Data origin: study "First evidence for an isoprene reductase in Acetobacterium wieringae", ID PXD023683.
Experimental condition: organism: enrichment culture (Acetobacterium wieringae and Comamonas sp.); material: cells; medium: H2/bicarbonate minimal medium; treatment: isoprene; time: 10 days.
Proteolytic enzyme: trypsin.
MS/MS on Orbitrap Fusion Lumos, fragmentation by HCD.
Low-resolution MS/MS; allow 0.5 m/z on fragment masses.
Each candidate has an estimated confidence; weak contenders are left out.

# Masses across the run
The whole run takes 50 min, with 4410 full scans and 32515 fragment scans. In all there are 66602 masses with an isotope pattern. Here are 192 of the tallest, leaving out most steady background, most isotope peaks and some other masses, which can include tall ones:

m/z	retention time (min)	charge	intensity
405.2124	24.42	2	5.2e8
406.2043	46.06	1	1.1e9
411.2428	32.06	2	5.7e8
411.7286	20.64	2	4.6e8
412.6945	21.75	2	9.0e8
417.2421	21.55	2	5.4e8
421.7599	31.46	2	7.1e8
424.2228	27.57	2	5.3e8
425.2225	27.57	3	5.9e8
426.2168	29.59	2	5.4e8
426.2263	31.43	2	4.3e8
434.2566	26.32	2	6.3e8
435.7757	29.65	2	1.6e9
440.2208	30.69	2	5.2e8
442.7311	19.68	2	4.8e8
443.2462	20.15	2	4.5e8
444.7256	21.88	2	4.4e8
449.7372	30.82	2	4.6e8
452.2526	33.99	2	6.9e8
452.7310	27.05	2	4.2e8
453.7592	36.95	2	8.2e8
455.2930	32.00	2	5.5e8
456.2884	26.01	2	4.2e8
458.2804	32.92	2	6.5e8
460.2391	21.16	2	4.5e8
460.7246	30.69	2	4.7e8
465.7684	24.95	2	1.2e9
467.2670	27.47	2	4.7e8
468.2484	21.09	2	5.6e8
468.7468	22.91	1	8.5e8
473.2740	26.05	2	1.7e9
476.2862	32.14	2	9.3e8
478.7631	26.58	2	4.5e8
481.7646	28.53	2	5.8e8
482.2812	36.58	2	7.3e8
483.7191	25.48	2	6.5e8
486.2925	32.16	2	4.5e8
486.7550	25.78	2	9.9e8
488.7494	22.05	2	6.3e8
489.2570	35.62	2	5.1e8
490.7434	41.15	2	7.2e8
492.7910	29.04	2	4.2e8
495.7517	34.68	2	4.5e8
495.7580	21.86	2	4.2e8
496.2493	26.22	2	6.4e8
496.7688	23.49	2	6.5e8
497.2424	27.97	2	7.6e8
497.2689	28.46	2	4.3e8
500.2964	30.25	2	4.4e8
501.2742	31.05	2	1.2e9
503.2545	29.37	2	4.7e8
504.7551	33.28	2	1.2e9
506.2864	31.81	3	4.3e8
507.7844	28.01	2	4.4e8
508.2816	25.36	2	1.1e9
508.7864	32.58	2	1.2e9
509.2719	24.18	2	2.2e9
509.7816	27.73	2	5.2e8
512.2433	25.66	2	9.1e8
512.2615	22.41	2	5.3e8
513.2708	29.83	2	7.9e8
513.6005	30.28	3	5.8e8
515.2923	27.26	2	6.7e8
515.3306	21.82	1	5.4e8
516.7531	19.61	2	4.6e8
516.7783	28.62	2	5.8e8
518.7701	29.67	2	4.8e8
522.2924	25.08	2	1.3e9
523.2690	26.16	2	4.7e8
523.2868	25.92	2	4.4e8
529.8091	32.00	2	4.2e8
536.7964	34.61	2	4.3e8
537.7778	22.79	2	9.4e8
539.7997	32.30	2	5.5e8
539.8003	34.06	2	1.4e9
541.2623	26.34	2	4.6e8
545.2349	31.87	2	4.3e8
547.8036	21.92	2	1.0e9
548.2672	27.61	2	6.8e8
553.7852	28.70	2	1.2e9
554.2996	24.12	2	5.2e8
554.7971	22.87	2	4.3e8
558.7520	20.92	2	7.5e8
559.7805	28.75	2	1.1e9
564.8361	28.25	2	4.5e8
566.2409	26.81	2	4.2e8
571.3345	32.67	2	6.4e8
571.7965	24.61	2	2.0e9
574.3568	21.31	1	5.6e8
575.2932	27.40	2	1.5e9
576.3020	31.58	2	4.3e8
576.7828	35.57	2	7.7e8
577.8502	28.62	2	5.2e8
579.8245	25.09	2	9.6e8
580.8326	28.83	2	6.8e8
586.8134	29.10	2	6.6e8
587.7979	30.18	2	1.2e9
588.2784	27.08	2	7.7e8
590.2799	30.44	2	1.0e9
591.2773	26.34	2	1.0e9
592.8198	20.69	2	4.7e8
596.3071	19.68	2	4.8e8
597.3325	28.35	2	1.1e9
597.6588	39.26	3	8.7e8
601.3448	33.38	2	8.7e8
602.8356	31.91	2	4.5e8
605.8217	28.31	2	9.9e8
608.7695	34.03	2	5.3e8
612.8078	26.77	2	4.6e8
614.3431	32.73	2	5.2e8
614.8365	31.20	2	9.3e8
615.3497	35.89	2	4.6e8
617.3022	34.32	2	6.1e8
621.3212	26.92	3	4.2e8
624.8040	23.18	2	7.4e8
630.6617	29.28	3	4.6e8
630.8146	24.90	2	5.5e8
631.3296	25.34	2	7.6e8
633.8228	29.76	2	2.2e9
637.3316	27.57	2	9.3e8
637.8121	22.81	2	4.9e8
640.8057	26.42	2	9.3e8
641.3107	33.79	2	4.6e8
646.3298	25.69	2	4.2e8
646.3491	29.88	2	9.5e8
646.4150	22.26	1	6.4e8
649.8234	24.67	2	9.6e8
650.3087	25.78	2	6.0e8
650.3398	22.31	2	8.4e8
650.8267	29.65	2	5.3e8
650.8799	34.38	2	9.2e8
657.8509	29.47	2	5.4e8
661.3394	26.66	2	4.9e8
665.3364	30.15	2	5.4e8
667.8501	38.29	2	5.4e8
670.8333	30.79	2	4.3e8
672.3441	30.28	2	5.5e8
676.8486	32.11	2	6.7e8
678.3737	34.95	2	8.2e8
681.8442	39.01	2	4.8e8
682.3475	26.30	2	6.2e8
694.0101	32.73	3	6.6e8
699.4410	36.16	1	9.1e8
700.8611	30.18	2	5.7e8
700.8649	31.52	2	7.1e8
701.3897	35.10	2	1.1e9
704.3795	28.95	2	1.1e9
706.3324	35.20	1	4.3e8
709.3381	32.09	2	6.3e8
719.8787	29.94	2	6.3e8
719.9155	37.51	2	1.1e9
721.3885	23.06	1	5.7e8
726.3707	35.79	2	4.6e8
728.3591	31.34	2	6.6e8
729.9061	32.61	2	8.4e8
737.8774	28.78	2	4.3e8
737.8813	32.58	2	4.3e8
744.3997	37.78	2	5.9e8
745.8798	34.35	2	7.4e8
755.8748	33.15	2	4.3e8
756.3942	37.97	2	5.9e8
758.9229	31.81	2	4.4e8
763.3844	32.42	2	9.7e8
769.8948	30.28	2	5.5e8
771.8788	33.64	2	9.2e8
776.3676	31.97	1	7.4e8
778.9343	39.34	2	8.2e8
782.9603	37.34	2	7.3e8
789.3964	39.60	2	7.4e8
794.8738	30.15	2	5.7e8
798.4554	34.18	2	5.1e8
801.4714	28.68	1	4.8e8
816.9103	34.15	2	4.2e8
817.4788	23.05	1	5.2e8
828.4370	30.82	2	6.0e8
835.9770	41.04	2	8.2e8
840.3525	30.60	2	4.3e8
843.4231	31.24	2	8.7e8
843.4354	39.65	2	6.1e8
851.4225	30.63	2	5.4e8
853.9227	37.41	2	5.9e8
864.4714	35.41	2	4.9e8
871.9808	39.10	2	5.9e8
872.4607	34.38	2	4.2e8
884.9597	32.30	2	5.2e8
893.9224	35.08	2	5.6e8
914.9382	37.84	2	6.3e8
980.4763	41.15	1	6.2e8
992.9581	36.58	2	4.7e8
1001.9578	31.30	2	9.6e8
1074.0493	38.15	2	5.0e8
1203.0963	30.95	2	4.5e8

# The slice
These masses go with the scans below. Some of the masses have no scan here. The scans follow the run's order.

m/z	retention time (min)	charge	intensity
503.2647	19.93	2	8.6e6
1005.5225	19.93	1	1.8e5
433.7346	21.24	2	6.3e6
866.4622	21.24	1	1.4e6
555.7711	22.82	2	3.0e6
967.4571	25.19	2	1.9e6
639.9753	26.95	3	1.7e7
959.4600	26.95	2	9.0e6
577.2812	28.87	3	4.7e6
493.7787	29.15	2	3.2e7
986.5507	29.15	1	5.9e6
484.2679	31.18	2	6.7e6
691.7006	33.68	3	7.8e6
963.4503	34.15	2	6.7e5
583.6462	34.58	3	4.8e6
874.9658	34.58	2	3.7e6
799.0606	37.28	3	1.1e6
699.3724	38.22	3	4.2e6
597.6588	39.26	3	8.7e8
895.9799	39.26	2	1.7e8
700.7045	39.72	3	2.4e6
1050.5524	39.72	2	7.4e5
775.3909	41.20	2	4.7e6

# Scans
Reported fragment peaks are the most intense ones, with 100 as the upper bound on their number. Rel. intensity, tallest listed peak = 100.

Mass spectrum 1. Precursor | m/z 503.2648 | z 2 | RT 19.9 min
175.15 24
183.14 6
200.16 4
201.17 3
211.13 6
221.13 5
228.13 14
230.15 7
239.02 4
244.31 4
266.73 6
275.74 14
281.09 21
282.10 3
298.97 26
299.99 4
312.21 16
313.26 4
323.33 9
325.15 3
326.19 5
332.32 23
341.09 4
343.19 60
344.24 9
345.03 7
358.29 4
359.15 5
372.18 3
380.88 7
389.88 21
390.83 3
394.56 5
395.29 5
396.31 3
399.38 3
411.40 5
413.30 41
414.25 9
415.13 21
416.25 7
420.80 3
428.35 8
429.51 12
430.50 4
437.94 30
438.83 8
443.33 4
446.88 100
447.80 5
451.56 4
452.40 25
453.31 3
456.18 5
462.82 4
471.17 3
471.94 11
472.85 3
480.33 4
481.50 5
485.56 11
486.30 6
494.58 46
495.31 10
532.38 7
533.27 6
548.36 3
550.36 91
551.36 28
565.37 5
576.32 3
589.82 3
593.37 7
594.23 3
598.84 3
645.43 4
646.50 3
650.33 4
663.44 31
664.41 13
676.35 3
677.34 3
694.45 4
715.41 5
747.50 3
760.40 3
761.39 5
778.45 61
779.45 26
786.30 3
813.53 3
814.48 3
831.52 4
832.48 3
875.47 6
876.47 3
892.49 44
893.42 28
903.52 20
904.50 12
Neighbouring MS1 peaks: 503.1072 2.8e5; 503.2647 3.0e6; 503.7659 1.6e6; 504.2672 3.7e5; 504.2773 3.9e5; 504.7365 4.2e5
Putative IDs:
1) INDIHTHR (99%)
Annotated peaks:
ion	m/z
y1	175.15
y2	312.21
y3	413.30
y4	550.36
y4++	275.74
y5	663.44
y5++	332.32
y6	778.45
y6++	389.88
y7	892.49
y7++	446.88
b2	228.13
b3	343.19
b5	593.37
b6	694.45
b7	831.52
y3-H2O	395.29
y4-H2O	532.38
y5-H2O	645.43
y5-H2O++	323.33
y6-H2O	760.40
y6-NH3	761.39
y7-NH3	875.47
y7-H2O++	437.94
b2-NH3	211.13
b3-H2O	325.15
b3-NH3	326.19
b5-NH3	576.32
b6-H2O	676.35
b7-H2O	813.53
a2	200.16
parent-H2O++	494.58
y3 iso1	414.25
y4 iso1	551.36
b5 iso1	594.23
y5 iso1	664.41
y6 iso1	779.45
y7-NH3 iso1	876.47
y7 iso1	893.42

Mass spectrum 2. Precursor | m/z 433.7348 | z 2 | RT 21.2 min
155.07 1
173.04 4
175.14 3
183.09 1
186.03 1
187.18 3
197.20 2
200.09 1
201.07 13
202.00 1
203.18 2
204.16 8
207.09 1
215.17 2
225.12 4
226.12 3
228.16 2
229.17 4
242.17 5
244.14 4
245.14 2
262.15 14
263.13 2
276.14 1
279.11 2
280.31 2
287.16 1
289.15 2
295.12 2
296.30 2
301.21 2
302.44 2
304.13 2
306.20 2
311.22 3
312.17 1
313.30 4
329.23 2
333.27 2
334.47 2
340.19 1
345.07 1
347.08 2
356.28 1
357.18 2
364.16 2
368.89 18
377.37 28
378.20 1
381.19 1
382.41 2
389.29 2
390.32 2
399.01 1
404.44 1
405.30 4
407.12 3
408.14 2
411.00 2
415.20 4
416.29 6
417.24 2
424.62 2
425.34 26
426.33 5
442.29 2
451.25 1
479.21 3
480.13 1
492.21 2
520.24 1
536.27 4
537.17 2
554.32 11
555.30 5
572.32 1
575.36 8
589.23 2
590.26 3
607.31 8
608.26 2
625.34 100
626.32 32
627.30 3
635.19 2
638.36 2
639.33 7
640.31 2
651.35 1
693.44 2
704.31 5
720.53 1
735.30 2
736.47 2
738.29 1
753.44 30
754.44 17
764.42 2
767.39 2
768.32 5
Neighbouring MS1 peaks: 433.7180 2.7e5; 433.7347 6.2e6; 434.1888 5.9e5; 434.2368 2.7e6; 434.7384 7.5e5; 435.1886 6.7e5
Putative IDs:
1) LKAEYDK (99%)
Annotated peaks:
ion	m/z
y2	262.15
y4	554.32
y5	625.34
y6	753.44
y6++	377.37
b2	242.17
b3	313.30
b4	442.29
y2-H2O	244.14
y4-H2O	536.27
y5-H2O	607.31
b2-NH3	225.12
y4 iso1	555.30
y5 iso1	626.32
y6 iso1	754.44

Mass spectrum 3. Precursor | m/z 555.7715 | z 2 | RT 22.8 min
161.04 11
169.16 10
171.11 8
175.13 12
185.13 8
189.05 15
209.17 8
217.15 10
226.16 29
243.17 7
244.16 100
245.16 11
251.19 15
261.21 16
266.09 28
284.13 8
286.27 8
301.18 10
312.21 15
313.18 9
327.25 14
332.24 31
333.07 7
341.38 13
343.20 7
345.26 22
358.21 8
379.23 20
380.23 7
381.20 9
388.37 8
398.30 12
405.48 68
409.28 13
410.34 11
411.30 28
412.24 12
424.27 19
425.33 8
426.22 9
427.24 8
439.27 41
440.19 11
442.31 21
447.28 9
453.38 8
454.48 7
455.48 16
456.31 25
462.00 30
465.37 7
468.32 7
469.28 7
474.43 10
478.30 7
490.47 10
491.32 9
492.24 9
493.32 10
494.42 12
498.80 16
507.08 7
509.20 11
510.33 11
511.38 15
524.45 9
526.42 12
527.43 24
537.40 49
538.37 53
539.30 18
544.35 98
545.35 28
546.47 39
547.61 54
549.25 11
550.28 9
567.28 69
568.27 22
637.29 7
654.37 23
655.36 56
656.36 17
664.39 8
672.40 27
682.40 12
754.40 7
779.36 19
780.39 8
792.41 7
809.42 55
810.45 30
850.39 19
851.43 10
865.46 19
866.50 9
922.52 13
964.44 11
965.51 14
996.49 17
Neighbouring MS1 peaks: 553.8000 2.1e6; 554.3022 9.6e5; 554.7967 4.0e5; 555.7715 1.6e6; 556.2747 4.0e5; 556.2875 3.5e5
Putative IDs:
1) GMLHQPDANK (99%)
Annotated peaks:
ion	m/z
y2	261.21
y3	332.24
y4	447.28
y5	544.35
y6	672.40
y7	809.42
y7++	405.48
y8	922.52
y8++	462.00
b2	189.05
b4	439.27
b5	567.28
b6	664.39
b7	779.36
b8	850.39
b9	964.44
y2-H2O	243.17
y2-NH3	244.16
y6-H2O	654.37
y6-NH3	655.36
y7-NH3	792.41
b2-H2O	171.11
a2	161.04
a4	411.30
parent-H2O++	546.47
b4 iso1	440.19
y5 iso1	545.35
b5 iso1	568.27
y6-NH3 iso1	656.36
b7 iso1	780.39
y7 iso1	810.45
b8 iso1	851.43

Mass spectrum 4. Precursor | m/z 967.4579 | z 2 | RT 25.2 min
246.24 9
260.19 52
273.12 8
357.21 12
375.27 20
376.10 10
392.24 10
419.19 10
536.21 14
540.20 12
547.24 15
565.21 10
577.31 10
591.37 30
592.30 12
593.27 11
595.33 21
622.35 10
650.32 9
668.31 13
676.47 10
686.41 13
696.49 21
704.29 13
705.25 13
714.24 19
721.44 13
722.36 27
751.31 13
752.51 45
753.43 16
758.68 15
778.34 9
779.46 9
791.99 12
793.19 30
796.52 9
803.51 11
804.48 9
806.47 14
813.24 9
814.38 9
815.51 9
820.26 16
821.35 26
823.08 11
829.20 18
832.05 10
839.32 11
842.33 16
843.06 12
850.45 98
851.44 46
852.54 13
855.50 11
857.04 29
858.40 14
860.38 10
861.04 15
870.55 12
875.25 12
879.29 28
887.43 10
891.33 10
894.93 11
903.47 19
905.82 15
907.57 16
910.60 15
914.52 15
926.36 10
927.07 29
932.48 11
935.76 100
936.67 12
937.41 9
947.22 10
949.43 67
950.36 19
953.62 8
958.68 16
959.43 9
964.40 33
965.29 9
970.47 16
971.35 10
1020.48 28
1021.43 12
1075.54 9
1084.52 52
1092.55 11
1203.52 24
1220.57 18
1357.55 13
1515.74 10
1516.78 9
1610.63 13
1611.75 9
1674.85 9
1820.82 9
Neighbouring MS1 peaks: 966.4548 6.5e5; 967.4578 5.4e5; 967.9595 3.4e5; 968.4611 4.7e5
Putative IDs:
1) ITGM(+15.99)TGHQQNPGTGYDLK (99%)
Annotated peaks:
ion	m/z
y2	260.19
y3	375.27
y5	595.33
y6	696.49
y7	753.43
y8	850.45
y9	964.40
y10	1092.55
y12	1357.55
y14	1515.74
y15++	832.05
y16++	860.38
y17	1820.82
b4	419.19
b6	577.31
b7	714.24
b8	842.33
b9	970.47
b10	1084.52
b16	1674.85
y3-H2O	357.21
y10-NH3	1075.54
a7	686.41
a8	814.38
y11 or b12-H2O	1220.57
parent-H2O++	958.68
y8 iso1	851.44
y9 iso1	965.29
b9 iso1	971.35
y14 iso1	1516.78

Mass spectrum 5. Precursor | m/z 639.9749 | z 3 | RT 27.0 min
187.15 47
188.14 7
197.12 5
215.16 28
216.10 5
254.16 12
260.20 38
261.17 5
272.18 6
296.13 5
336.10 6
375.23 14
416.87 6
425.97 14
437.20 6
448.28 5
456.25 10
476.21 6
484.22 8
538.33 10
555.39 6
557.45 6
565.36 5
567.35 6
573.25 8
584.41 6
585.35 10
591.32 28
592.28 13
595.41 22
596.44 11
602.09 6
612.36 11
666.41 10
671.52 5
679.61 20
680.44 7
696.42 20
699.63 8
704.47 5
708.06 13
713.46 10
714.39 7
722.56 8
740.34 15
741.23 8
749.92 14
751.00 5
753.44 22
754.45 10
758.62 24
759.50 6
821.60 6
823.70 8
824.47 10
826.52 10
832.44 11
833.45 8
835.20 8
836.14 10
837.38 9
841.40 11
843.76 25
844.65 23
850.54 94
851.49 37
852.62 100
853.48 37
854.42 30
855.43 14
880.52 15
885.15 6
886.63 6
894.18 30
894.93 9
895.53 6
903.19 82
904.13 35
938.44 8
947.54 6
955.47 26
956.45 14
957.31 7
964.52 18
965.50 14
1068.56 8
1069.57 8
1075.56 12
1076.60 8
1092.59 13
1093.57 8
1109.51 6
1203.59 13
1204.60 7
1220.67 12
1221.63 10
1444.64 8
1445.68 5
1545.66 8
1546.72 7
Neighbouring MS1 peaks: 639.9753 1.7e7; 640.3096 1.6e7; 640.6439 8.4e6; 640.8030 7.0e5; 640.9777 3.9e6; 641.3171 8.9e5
Relative to scan 4, the neutral mass is about 16.00 Da lighter. Recurring here: scan 4's y2, y3, y5, y6, y7, y8, y9 and y10. Shifted by that mass, divided by the ion's charge: that scan's b8 to 826.52, b10 to 1068.56, y16++ to 852.62.
Putative IDs:
1) ITGMTGHQQNPGTGYDLK (99%)
Annotated peaks:
ion	m/z
y2	260.20
y3	375.23
y4	538.33
y5	595.41
y6	696.42
y7	753.44
y8	850.54
y8++	425.97
y9	964.52
y10	1092.59
y11	1220.67
y12++	679.61
y13++	708.06
y14++	758.62
y16++	852.62
y17++	903.19
b2	215.16
b3	272.18
b8	826.52
b10	1068.56
b17++	886.63
y8-H2O	832.44
y9-NH3	947.54
y10-NH3	1075.56
y11-NH3	1203.59
y17-H2O++	894.18
b2-H2O	197.12
b3-H2O	254.16
a2	187.15
y5 iso1	596.44
y7 iso1	754.45
y8 iso1	851.49
y9 iso1	965.50
y10-NH3 iso1	1076.60
y10 iso1	1093.57
y11 iso1	1221.63

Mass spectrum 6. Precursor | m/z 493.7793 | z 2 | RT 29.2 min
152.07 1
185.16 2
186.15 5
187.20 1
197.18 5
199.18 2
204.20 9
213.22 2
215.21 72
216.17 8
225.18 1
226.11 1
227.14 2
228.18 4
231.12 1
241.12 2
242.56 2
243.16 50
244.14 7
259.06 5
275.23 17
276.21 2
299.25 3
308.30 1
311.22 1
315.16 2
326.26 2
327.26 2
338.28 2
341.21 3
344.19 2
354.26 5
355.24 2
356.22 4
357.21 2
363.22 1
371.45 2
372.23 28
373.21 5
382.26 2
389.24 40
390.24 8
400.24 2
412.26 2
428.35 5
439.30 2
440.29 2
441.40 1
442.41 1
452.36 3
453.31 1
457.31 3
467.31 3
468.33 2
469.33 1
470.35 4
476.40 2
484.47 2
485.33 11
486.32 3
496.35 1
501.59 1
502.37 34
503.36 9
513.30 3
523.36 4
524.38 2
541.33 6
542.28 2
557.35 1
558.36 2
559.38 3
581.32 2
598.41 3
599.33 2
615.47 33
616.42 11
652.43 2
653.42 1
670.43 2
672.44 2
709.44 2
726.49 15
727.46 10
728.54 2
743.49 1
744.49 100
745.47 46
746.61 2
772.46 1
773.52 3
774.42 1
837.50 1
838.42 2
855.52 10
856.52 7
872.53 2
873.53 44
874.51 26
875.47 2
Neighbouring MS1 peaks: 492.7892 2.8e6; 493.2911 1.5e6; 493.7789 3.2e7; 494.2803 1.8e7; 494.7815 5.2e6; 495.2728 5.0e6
Putative IDs:
1) LEELINAGK (99%)
Annotated peaks:
ion	m/z
y2	204.20
y3	275.23
y4	389.24
y5	502.37
y6	615.47
y7	744.49
y8	873.53
b2	243.16
b3	372.23
y2-H2O	186.15
y7-H2O	726.49
y8-H2O	855.52
b3-H2O	354.26
b4-H2O	467.31
a2	215.21
a4	457.31
b3 iso1	373.21
y4 iso1	390.24
y5 iso1	503.36
y6 iso1	616.42
y7 iso1	745.47
y8 iso1	874.51

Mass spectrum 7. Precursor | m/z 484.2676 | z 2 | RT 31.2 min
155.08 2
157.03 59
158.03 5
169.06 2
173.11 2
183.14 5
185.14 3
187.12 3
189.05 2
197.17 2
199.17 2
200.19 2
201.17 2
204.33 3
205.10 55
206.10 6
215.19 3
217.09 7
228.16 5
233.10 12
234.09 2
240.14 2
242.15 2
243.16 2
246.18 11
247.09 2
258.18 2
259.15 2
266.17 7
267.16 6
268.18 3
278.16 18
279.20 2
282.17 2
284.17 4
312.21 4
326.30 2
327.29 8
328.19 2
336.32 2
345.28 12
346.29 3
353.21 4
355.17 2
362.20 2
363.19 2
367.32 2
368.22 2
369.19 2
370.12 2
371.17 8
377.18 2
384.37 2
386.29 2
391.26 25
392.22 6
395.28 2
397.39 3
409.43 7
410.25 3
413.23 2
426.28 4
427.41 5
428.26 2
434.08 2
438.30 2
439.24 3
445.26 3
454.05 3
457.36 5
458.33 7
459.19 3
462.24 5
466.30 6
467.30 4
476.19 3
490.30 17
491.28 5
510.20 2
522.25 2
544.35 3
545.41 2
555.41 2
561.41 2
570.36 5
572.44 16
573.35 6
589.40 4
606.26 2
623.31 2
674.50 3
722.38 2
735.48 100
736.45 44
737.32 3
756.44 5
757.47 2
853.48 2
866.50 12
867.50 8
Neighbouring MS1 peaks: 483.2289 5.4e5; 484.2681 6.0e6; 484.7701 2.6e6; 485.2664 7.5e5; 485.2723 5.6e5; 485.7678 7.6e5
Putative IDs:
1) TMYNIVVK (99%)
Annotated peaks:
ion	m/z
y2	246.18
y3	345.28
y4	458.33
y5	572.44
y6	735.48
y7	866.50
b2	233.10
b4	510.20
b5	623.31
b6	722.38
y2-H2O	228.16
y3-H2O	327.29
b2-H2O	215.19
a2	205.10
y5 iso1	573.35
y6 iso1	736.45
y7 iso1	867.50

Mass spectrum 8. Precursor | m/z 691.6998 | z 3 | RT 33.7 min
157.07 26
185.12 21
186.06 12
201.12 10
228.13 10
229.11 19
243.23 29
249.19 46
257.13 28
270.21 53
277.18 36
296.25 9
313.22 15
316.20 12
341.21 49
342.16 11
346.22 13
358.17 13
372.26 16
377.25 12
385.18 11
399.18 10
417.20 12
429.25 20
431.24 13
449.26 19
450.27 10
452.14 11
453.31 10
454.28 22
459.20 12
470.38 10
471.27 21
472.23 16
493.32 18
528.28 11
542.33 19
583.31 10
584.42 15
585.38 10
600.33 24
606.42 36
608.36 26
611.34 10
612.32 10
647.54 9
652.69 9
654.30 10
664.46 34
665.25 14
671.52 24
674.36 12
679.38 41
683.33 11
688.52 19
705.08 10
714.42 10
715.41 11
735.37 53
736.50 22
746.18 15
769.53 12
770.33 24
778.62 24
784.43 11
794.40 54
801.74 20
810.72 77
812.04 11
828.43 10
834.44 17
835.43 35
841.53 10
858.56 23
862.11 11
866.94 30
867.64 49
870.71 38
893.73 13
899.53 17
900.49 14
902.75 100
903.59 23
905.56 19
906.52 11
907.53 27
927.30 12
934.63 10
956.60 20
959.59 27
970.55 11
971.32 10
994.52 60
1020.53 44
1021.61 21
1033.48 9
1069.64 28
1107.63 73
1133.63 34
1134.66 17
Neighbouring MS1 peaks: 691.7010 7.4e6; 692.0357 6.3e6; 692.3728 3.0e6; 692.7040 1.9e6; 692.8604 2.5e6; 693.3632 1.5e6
Putative IDs:
1) GVIAIEDNKLDAVELM(+15.99)QAK (99%)
Annotated peaks:
ion	m/z
y3	346.22
y4	493.32
y5	606.42
y6	735.37
y7	834.44
y8	905.56
y9	1020.53
y10	1133.63
y12++	688.52
y13++	746.18
y14++	810.72
y15++	866.94
y16++	902.75
b2	157.07
b3	270.21
b4	341.21
b5	454.28
b6	583.31
y2-NH3	201.12
b8-H2O	794.40
a4	313.22
a8	784.43
y6 iso1	736.50
y8 iso1	906.52
y9 iso1	1021.61
y10 iso1	1134.66

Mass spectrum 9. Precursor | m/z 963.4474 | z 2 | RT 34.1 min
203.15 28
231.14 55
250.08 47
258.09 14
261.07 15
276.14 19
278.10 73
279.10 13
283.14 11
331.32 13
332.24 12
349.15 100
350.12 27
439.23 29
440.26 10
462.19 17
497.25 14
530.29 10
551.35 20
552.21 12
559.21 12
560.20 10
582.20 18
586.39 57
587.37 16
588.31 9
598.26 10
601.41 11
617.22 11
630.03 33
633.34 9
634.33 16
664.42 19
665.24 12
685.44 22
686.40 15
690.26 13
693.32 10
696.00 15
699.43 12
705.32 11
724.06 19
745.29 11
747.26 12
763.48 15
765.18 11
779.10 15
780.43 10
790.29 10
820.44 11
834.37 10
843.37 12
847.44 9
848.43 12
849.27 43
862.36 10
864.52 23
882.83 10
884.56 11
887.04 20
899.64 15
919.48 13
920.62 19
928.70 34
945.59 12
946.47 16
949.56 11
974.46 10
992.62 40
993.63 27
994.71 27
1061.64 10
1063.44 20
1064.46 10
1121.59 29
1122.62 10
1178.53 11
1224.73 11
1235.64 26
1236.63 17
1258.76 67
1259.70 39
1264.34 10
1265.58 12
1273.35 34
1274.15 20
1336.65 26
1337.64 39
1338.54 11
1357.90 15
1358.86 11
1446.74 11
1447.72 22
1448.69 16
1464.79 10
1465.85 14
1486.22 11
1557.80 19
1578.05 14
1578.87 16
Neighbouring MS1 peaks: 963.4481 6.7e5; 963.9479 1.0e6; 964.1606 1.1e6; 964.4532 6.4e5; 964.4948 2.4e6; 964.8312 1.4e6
Putative IDs:
1) NYALQTGDNTYVFYEK (99%)
Annotated peaks:
ion	m/z
y2	276.14
y3	439.23
y4	586.39
y5	685.44
y6	848.43
y7	949.56
y8	1063.44
y9	1178.53
y10	1235.64
y11	1336.65
y12	1464.79
b2	278.10
b3	349.15
b4	462.19
y12-H2O	1446.74
y12-NH3	1447.72
b2-NH3	261.07
a2	250.08
b3 iso1	350.12
y3 iso1	440.26
y4 iso1	587.37
y8 iso1	1064.46
y10 iso1	1236.63
y12-NH3 iso1	1448.69

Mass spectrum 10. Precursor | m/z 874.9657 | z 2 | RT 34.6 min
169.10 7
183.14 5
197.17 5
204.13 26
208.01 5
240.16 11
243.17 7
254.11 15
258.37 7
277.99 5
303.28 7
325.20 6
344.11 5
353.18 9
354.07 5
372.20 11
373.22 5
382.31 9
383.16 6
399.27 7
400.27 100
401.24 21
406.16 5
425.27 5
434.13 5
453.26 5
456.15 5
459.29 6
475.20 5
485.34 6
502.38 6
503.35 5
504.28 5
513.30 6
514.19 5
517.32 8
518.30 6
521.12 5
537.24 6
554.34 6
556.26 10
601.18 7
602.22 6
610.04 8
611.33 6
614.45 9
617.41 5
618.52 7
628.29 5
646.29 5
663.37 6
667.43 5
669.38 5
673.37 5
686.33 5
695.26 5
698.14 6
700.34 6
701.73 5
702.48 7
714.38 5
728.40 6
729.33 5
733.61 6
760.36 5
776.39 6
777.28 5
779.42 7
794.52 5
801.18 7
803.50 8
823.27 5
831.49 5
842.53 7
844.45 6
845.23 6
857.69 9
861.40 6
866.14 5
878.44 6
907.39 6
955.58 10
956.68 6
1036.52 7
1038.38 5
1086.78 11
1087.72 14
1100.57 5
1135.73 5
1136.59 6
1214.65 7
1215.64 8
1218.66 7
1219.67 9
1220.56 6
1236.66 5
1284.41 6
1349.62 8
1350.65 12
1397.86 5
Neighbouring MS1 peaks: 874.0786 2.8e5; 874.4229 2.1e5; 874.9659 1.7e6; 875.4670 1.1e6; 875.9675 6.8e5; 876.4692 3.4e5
Putative IDs:
1) EKNYQMLEVTIPVGK (99%)
Annotated peaks:
ion	m/z
y2	204.13
y3	303.28
y4	400.27
y5	513.30
y6	614.45
y8	842.53
y9	955.58
y10	1086.78
y11	1214.65
b3	372.20
b5	663.37
b7	907.39
b8	1036.52
b10	1236.66
b11	1349.62
y4-H2O	382.31
b2-H2O	240.16
b4-H2O	517.32
b5-NH3	646.29
b6-H2O	776.39
b10-H2O	1218.66
b10-NH3	1219.67
a3	344.11
y4 iso1	401.24
y9 iso1	956.68
b10-NH3 iso1	1220.56

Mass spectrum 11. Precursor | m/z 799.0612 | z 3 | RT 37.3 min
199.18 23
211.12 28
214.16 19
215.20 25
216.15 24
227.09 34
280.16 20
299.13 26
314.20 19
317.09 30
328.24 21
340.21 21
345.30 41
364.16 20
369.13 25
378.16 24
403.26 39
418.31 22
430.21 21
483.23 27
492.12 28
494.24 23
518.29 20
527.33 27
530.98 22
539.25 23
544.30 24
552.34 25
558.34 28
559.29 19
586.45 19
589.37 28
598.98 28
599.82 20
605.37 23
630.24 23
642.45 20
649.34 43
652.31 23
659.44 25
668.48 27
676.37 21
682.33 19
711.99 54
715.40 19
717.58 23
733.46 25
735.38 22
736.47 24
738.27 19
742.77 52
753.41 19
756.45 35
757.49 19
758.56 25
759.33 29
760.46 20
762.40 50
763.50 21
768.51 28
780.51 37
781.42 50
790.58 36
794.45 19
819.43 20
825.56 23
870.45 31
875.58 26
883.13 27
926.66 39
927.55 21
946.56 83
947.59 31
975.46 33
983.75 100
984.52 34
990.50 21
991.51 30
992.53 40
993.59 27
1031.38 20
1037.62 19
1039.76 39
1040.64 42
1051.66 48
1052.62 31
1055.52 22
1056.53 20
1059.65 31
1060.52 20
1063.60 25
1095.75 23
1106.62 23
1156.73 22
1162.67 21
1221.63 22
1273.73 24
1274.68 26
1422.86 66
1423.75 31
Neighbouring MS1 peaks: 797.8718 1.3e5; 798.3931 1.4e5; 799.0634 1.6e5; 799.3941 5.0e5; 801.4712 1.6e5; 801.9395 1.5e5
Putative IDs:
1) TSQLNSDNLPEHIAIIMDGNGR (99%)
Annotated peaks:
ion	m/z
y4	403.26
y5	518.29
y6	649.34
y7	762.40
y8	875.58
y9	946.56
y10	1059.65
y11++	598.98
y13	1422.86
y13++	711.99
y14++	768.51
y15++	825.56
y16++	883.13
y17++	926.66
y18++	983.75
b3	317.09
b4	430.21
b5	544.30
y2-H2O	214.16
y2-NH3	215.20
y3-H2O	328.24
b5-NH3	527.33
y7 iso1	763.50
y9 iso1	947.59
y10 iso1	1060.52
y13 iso1	1423.75

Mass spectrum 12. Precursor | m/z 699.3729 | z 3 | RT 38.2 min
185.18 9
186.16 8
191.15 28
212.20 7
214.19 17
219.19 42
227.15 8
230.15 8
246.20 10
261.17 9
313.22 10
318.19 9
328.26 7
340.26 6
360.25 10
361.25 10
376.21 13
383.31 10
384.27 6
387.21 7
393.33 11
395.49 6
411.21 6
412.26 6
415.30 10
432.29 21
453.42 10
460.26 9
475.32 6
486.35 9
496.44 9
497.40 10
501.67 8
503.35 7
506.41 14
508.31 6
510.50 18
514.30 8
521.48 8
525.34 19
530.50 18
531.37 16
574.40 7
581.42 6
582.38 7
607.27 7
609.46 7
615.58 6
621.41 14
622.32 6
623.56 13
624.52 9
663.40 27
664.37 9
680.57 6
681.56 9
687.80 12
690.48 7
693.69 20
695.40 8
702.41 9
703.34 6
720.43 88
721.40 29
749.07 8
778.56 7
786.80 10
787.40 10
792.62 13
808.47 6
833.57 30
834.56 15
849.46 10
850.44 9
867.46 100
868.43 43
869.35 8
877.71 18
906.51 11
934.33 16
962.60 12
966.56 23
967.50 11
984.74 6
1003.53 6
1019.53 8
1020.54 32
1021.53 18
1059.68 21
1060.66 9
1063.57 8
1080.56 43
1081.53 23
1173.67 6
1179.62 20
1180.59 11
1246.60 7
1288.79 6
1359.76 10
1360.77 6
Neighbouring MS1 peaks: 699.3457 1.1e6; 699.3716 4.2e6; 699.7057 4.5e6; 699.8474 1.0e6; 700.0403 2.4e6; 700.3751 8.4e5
Putative IDs:
1) QTIGISHADNPELVDLFVK (99%)
Annotated peaks:
ion	m/z
y2	246.20
y3	393.33
y4	506.41
y5	621.41
y6	720.43
y7	833.57
y8	962.60
y9	1059.68
y9++	530.50
y10	1173.67
y11	1288.79
y12	1359.76
y13++	749.07
y14++	792.62
y16++	877.71
y17++	934.33
y18++	984.74
b2	230.15
b8	808.47
y3-NH3	376.21
y6-H2O	702.41
b2-H2O	212.20
b4-NH3	383.31
b6-H2O	582.38
b9-H2O++	453.42
b10-H2O	1019.53
b10-H2O++	510.50
b12-NH3	1246.60
b18-H2O++	966.56
parent-H2O+++	693.69
y5 iso1	622.32
y6 iso1	721.40
y7 iso1	834.56
y9 iso1	1060.66
y12 iso1	1360.77

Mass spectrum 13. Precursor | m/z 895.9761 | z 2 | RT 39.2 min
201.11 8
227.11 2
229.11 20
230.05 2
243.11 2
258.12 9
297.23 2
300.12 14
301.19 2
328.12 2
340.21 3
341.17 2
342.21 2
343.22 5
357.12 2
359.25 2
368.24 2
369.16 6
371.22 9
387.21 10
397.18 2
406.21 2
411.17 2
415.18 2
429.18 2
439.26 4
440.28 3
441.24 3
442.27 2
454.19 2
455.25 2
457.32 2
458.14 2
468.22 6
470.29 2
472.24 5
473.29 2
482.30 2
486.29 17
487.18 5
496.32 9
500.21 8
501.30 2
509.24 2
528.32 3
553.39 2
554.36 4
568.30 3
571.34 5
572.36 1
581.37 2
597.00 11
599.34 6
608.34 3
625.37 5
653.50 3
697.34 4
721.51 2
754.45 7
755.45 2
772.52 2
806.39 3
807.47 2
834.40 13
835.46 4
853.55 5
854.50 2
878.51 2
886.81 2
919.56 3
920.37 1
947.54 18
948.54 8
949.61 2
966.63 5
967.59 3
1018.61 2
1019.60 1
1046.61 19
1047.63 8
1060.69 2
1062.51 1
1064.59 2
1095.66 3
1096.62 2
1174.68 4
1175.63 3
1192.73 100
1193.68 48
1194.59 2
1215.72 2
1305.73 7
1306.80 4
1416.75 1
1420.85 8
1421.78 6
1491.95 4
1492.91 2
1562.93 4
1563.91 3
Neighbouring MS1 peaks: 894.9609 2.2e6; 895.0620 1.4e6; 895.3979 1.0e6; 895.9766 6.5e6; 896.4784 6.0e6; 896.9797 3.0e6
Putative IDs:
1) VEAADIPELVEEHLVK (99%)
Annotated peaks:
ion	m/z
y3	359.25
y4	496.32
y5	625.37
y6	754.45
y7	853.55
y8	966.63
y9	1095.66
y10	1192.73
y10++	597.00
y11	1305.73
y11++	653.50
y12	1420.85
y13	1491.95
y14	1562.93
b2	229.11
b3	300.12
b4	371.22
b5	486.29
b6	599.34
y3-NH3	342.21
y5-NH3	608.34
y10-H2O	1174.68
b5-H2O	468.22
a2	201.11
a4	343.22
a6	571.34
b5 iso1	487.18
y6 iso1	755.45
y7 iso1	854.50
y8 iso1	967.59
y9 iso1	1096.62
y10 iso1	1193.68
y11 iso1	1306.80
y12 iso1	1421.78
y13 iso1	1492.91
y14 iso1	1563.91

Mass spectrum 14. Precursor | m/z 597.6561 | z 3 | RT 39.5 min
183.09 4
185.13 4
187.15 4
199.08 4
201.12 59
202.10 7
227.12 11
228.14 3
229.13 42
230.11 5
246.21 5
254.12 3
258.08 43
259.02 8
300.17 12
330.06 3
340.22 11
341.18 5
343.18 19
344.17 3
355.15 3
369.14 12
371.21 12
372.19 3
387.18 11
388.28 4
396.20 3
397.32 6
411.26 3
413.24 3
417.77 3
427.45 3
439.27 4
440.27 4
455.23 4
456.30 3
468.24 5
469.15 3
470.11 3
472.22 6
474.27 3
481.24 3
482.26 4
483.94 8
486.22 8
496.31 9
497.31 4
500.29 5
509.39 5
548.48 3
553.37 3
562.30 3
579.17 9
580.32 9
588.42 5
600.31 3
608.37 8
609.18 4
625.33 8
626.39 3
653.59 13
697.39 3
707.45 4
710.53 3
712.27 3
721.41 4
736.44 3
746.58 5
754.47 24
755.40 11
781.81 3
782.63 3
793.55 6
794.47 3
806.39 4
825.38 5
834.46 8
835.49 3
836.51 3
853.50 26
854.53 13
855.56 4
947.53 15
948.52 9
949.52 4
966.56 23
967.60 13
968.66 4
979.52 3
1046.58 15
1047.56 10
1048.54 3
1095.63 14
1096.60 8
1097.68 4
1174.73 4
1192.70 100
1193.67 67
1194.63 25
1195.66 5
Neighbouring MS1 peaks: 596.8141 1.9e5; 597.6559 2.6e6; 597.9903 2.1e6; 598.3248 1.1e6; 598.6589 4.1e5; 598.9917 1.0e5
The same neutral mass as scan 13, in a different charge state and at about the same time. Shared peaks include scan 13's y4, y5, y6, y7, y8, y9, y10 and y11++.
Putative IDs:
1) VEAADIPELVEEHLVK (99%)
Annotated peaks:
ion	m/z
y2	246.21
y4	496.31
y5	625.33
y6	754.47
y7	853.50
y8	966.56
y8++	483.94
y9	1095.63
y9++	548.48
y10	1192.70
y11++	653.59
y13++	746.58
b2	229.13
b3	300.17
b4	371.21
b5	486.22
b8	825.38
b8++	413.24
y5-NH3	608.37
y6-H2O	736.44
b5-H2O	468.24
a2	201.12
a4	343.18
b4 iso1	372.19
y5-NH3 iso1	609.18
y5 iso1	626.39
y6 iso1	755.40
y7 iso1	854.53
y8 iso1	967.60
y9 iso1	1096.60
y10 iso1	1193.67

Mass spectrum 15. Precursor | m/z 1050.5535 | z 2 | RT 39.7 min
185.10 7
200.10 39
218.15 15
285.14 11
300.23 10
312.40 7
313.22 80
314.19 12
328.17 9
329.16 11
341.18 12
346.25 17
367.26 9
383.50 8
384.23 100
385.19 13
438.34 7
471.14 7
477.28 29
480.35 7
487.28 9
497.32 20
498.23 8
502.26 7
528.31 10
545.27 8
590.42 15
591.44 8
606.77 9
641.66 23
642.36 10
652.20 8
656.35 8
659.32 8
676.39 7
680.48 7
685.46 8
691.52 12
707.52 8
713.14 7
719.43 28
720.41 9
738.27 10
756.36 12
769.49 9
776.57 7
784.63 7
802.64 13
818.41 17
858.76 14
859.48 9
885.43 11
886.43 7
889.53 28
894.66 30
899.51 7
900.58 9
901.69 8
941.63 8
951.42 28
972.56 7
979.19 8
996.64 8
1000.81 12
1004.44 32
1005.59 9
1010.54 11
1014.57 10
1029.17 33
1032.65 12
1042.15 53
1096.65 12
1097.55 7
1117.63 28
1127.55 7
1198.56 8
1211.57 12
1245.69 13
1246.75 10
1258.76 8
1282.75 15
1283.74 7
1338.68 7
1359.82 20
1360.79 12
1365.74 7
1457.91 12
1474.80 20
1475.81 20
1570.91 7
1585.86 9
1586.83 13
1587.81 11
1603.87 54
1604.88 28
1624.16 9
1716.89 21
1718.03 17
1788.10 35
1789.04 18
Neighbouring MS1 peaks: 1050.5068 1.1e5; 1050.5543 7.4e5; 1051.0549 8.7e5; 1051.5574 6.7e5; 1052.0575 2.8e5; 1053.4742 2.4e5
Putative IDs:
1) (+43.01)-GVIAIEDNKLDAVELMQAK (85%)
2) other (15%)
Annotated peaks:
ion	m/z
y2	218.15
y3	346.25
y4	477.28
y5	590.42
y6	719.43
y7	818.41
y8	889.53
y9	1004.44
y10	1117.63
y11	1245.69
y12	1359.82
y12++	680.48
y13	1474.80
y14	1603.87
y14++	802.64
y15	1716.89
y16	1788.10
y16++	894.66
y18++	1000.81
b2	200.10
b3	313.22
b4	384.23
b5	497.32
b10	1096.65
b11	1211.57
b12	1282.75
b13++	691.52
y3-H2O	328.17
y3-NH3	329.16
y14-H2O	1585.86
y14-NH3	1586.83
b5-NH3	480.35
a3	285.14
b4 iso1	385.19
b5 iso1	498.23
y6 iso1	720.41
y9 iso1	1005.59
b10 iso1	1097.55
y11 iso1	1246.75
b12 iso1	1283.74
y12 iso1	1360.79
y13 iso1	1475.81
y14-NH3 iso1	1587.81
y14 iso1	1604.88
y15 iso1	1718.03
y16 iso1	1789.04

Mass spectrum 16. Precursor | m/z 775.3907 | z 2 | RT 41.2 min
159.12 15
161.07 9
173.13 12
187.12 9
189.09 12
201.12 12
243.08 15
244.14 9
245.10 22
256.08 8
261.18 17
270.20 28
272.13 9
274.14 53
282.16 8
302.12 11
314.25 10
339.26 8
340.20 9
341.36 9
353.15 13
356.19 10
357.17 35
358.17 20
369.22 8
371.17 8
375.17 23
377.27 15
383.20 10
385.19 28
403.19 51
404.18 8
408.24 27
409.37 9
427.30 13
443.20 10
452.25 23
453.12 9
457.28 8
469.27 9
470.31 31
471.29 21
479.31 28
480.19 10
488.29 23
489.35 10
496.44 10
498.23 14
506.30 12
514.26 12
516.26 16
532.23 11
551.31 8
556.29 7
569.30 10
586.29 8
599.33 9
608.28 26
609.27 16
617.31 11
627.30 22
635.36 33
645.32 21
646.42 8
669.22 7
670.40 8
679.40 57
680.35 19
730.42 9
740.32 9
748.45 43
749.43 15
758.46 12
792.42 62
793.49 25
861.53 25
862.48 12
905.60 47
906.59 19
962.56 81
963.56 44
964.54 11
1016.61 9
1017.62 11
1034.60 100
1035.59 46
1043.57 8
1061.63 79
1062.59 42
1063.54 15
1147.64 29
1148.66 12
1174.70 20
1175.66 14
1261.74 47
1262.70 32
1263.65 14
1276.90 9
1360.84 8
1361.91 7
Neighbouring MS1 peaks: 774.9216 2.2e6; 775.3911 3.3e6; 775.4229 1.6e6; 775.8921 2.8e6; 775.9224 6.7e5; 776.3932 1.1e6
Putative IDs:
1) TGDEIEILAEAFNK (99%)
Annotated peaks:
ion	m/z
y2	261.18
y3	408.24
y4	479.31
y5	608.28
y6	679.40
y7	792.42
y8	905.60
y9	1034.60
y10	1147.64
b2	159.12
b3	274.14
b4	403.19
b5	516.26
b6	645.32
b7	758.46
y9-H2O	1016.61
b3-H2O	256.08
b4-H2O	385.19
b5-H2O	498.23
b6-H2O	627.30
b7-H2O	740.32
a4	375.17
a5	488.29
a6	617.31
a7	730.42
a10	1043.57
b4 iso1	404.18
y3 iso1	409.37
y4 iso1	480.19
b6 iso1	646.42
y6 iso1	680.35
y7 iso1	793.49
y8 iso1	906.59
y9 iso1	1035.59
y10 iso1	1148.66

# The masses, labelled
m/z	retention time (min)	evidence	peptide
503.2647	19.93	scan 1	INDIHTHR
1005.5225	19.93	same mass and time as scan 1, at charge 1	INDIHTHR
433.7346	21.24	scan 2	LKAEYDK
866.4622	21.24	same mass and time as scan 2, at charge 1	LKAEYDK
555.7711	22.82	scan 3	GMLHQPDANK
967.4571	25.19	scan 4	ITGM(+15.99)TGHQQNPGTGYDLK
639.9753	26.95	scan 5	ITGMTGHQQNPGTGYDLK
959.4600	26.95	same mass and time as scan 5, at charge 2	ITGMTGHQQNPGTGYDLK
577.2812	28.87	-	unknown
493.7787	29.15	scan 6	LEELINAGK
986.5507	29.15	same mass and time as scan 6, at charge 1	LEELINAGK
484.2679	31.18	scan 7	TMYNIVVK
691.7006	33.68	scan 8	GVIAIEDNKLDAVELM(+15.99)QAK
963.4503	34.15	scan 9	NYALQTGDNTYVFYEK
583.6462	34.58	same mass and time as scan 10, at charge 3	EKNYQMLEVTIPVGK
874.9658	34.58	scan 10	EKNYQMLEVTIPVGK
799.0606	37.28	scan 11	TSQLNSDNLPEHIAIIMDGNGR
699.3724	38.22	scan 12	QTIGISHADNPELVDLFVK
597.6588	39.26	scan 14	VEAADIPELVEEHLVK
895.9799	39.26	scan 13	VEAADIPELVEEHLVK
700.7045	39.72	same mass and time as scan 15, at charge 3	(+43.01)-GVIAIEDNKLDAVELMQAK
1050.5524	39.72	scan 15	(+43.01)-GVIAIEDNKLDAVELMQAK
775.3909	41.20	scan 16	TGDEIEILAEAFNK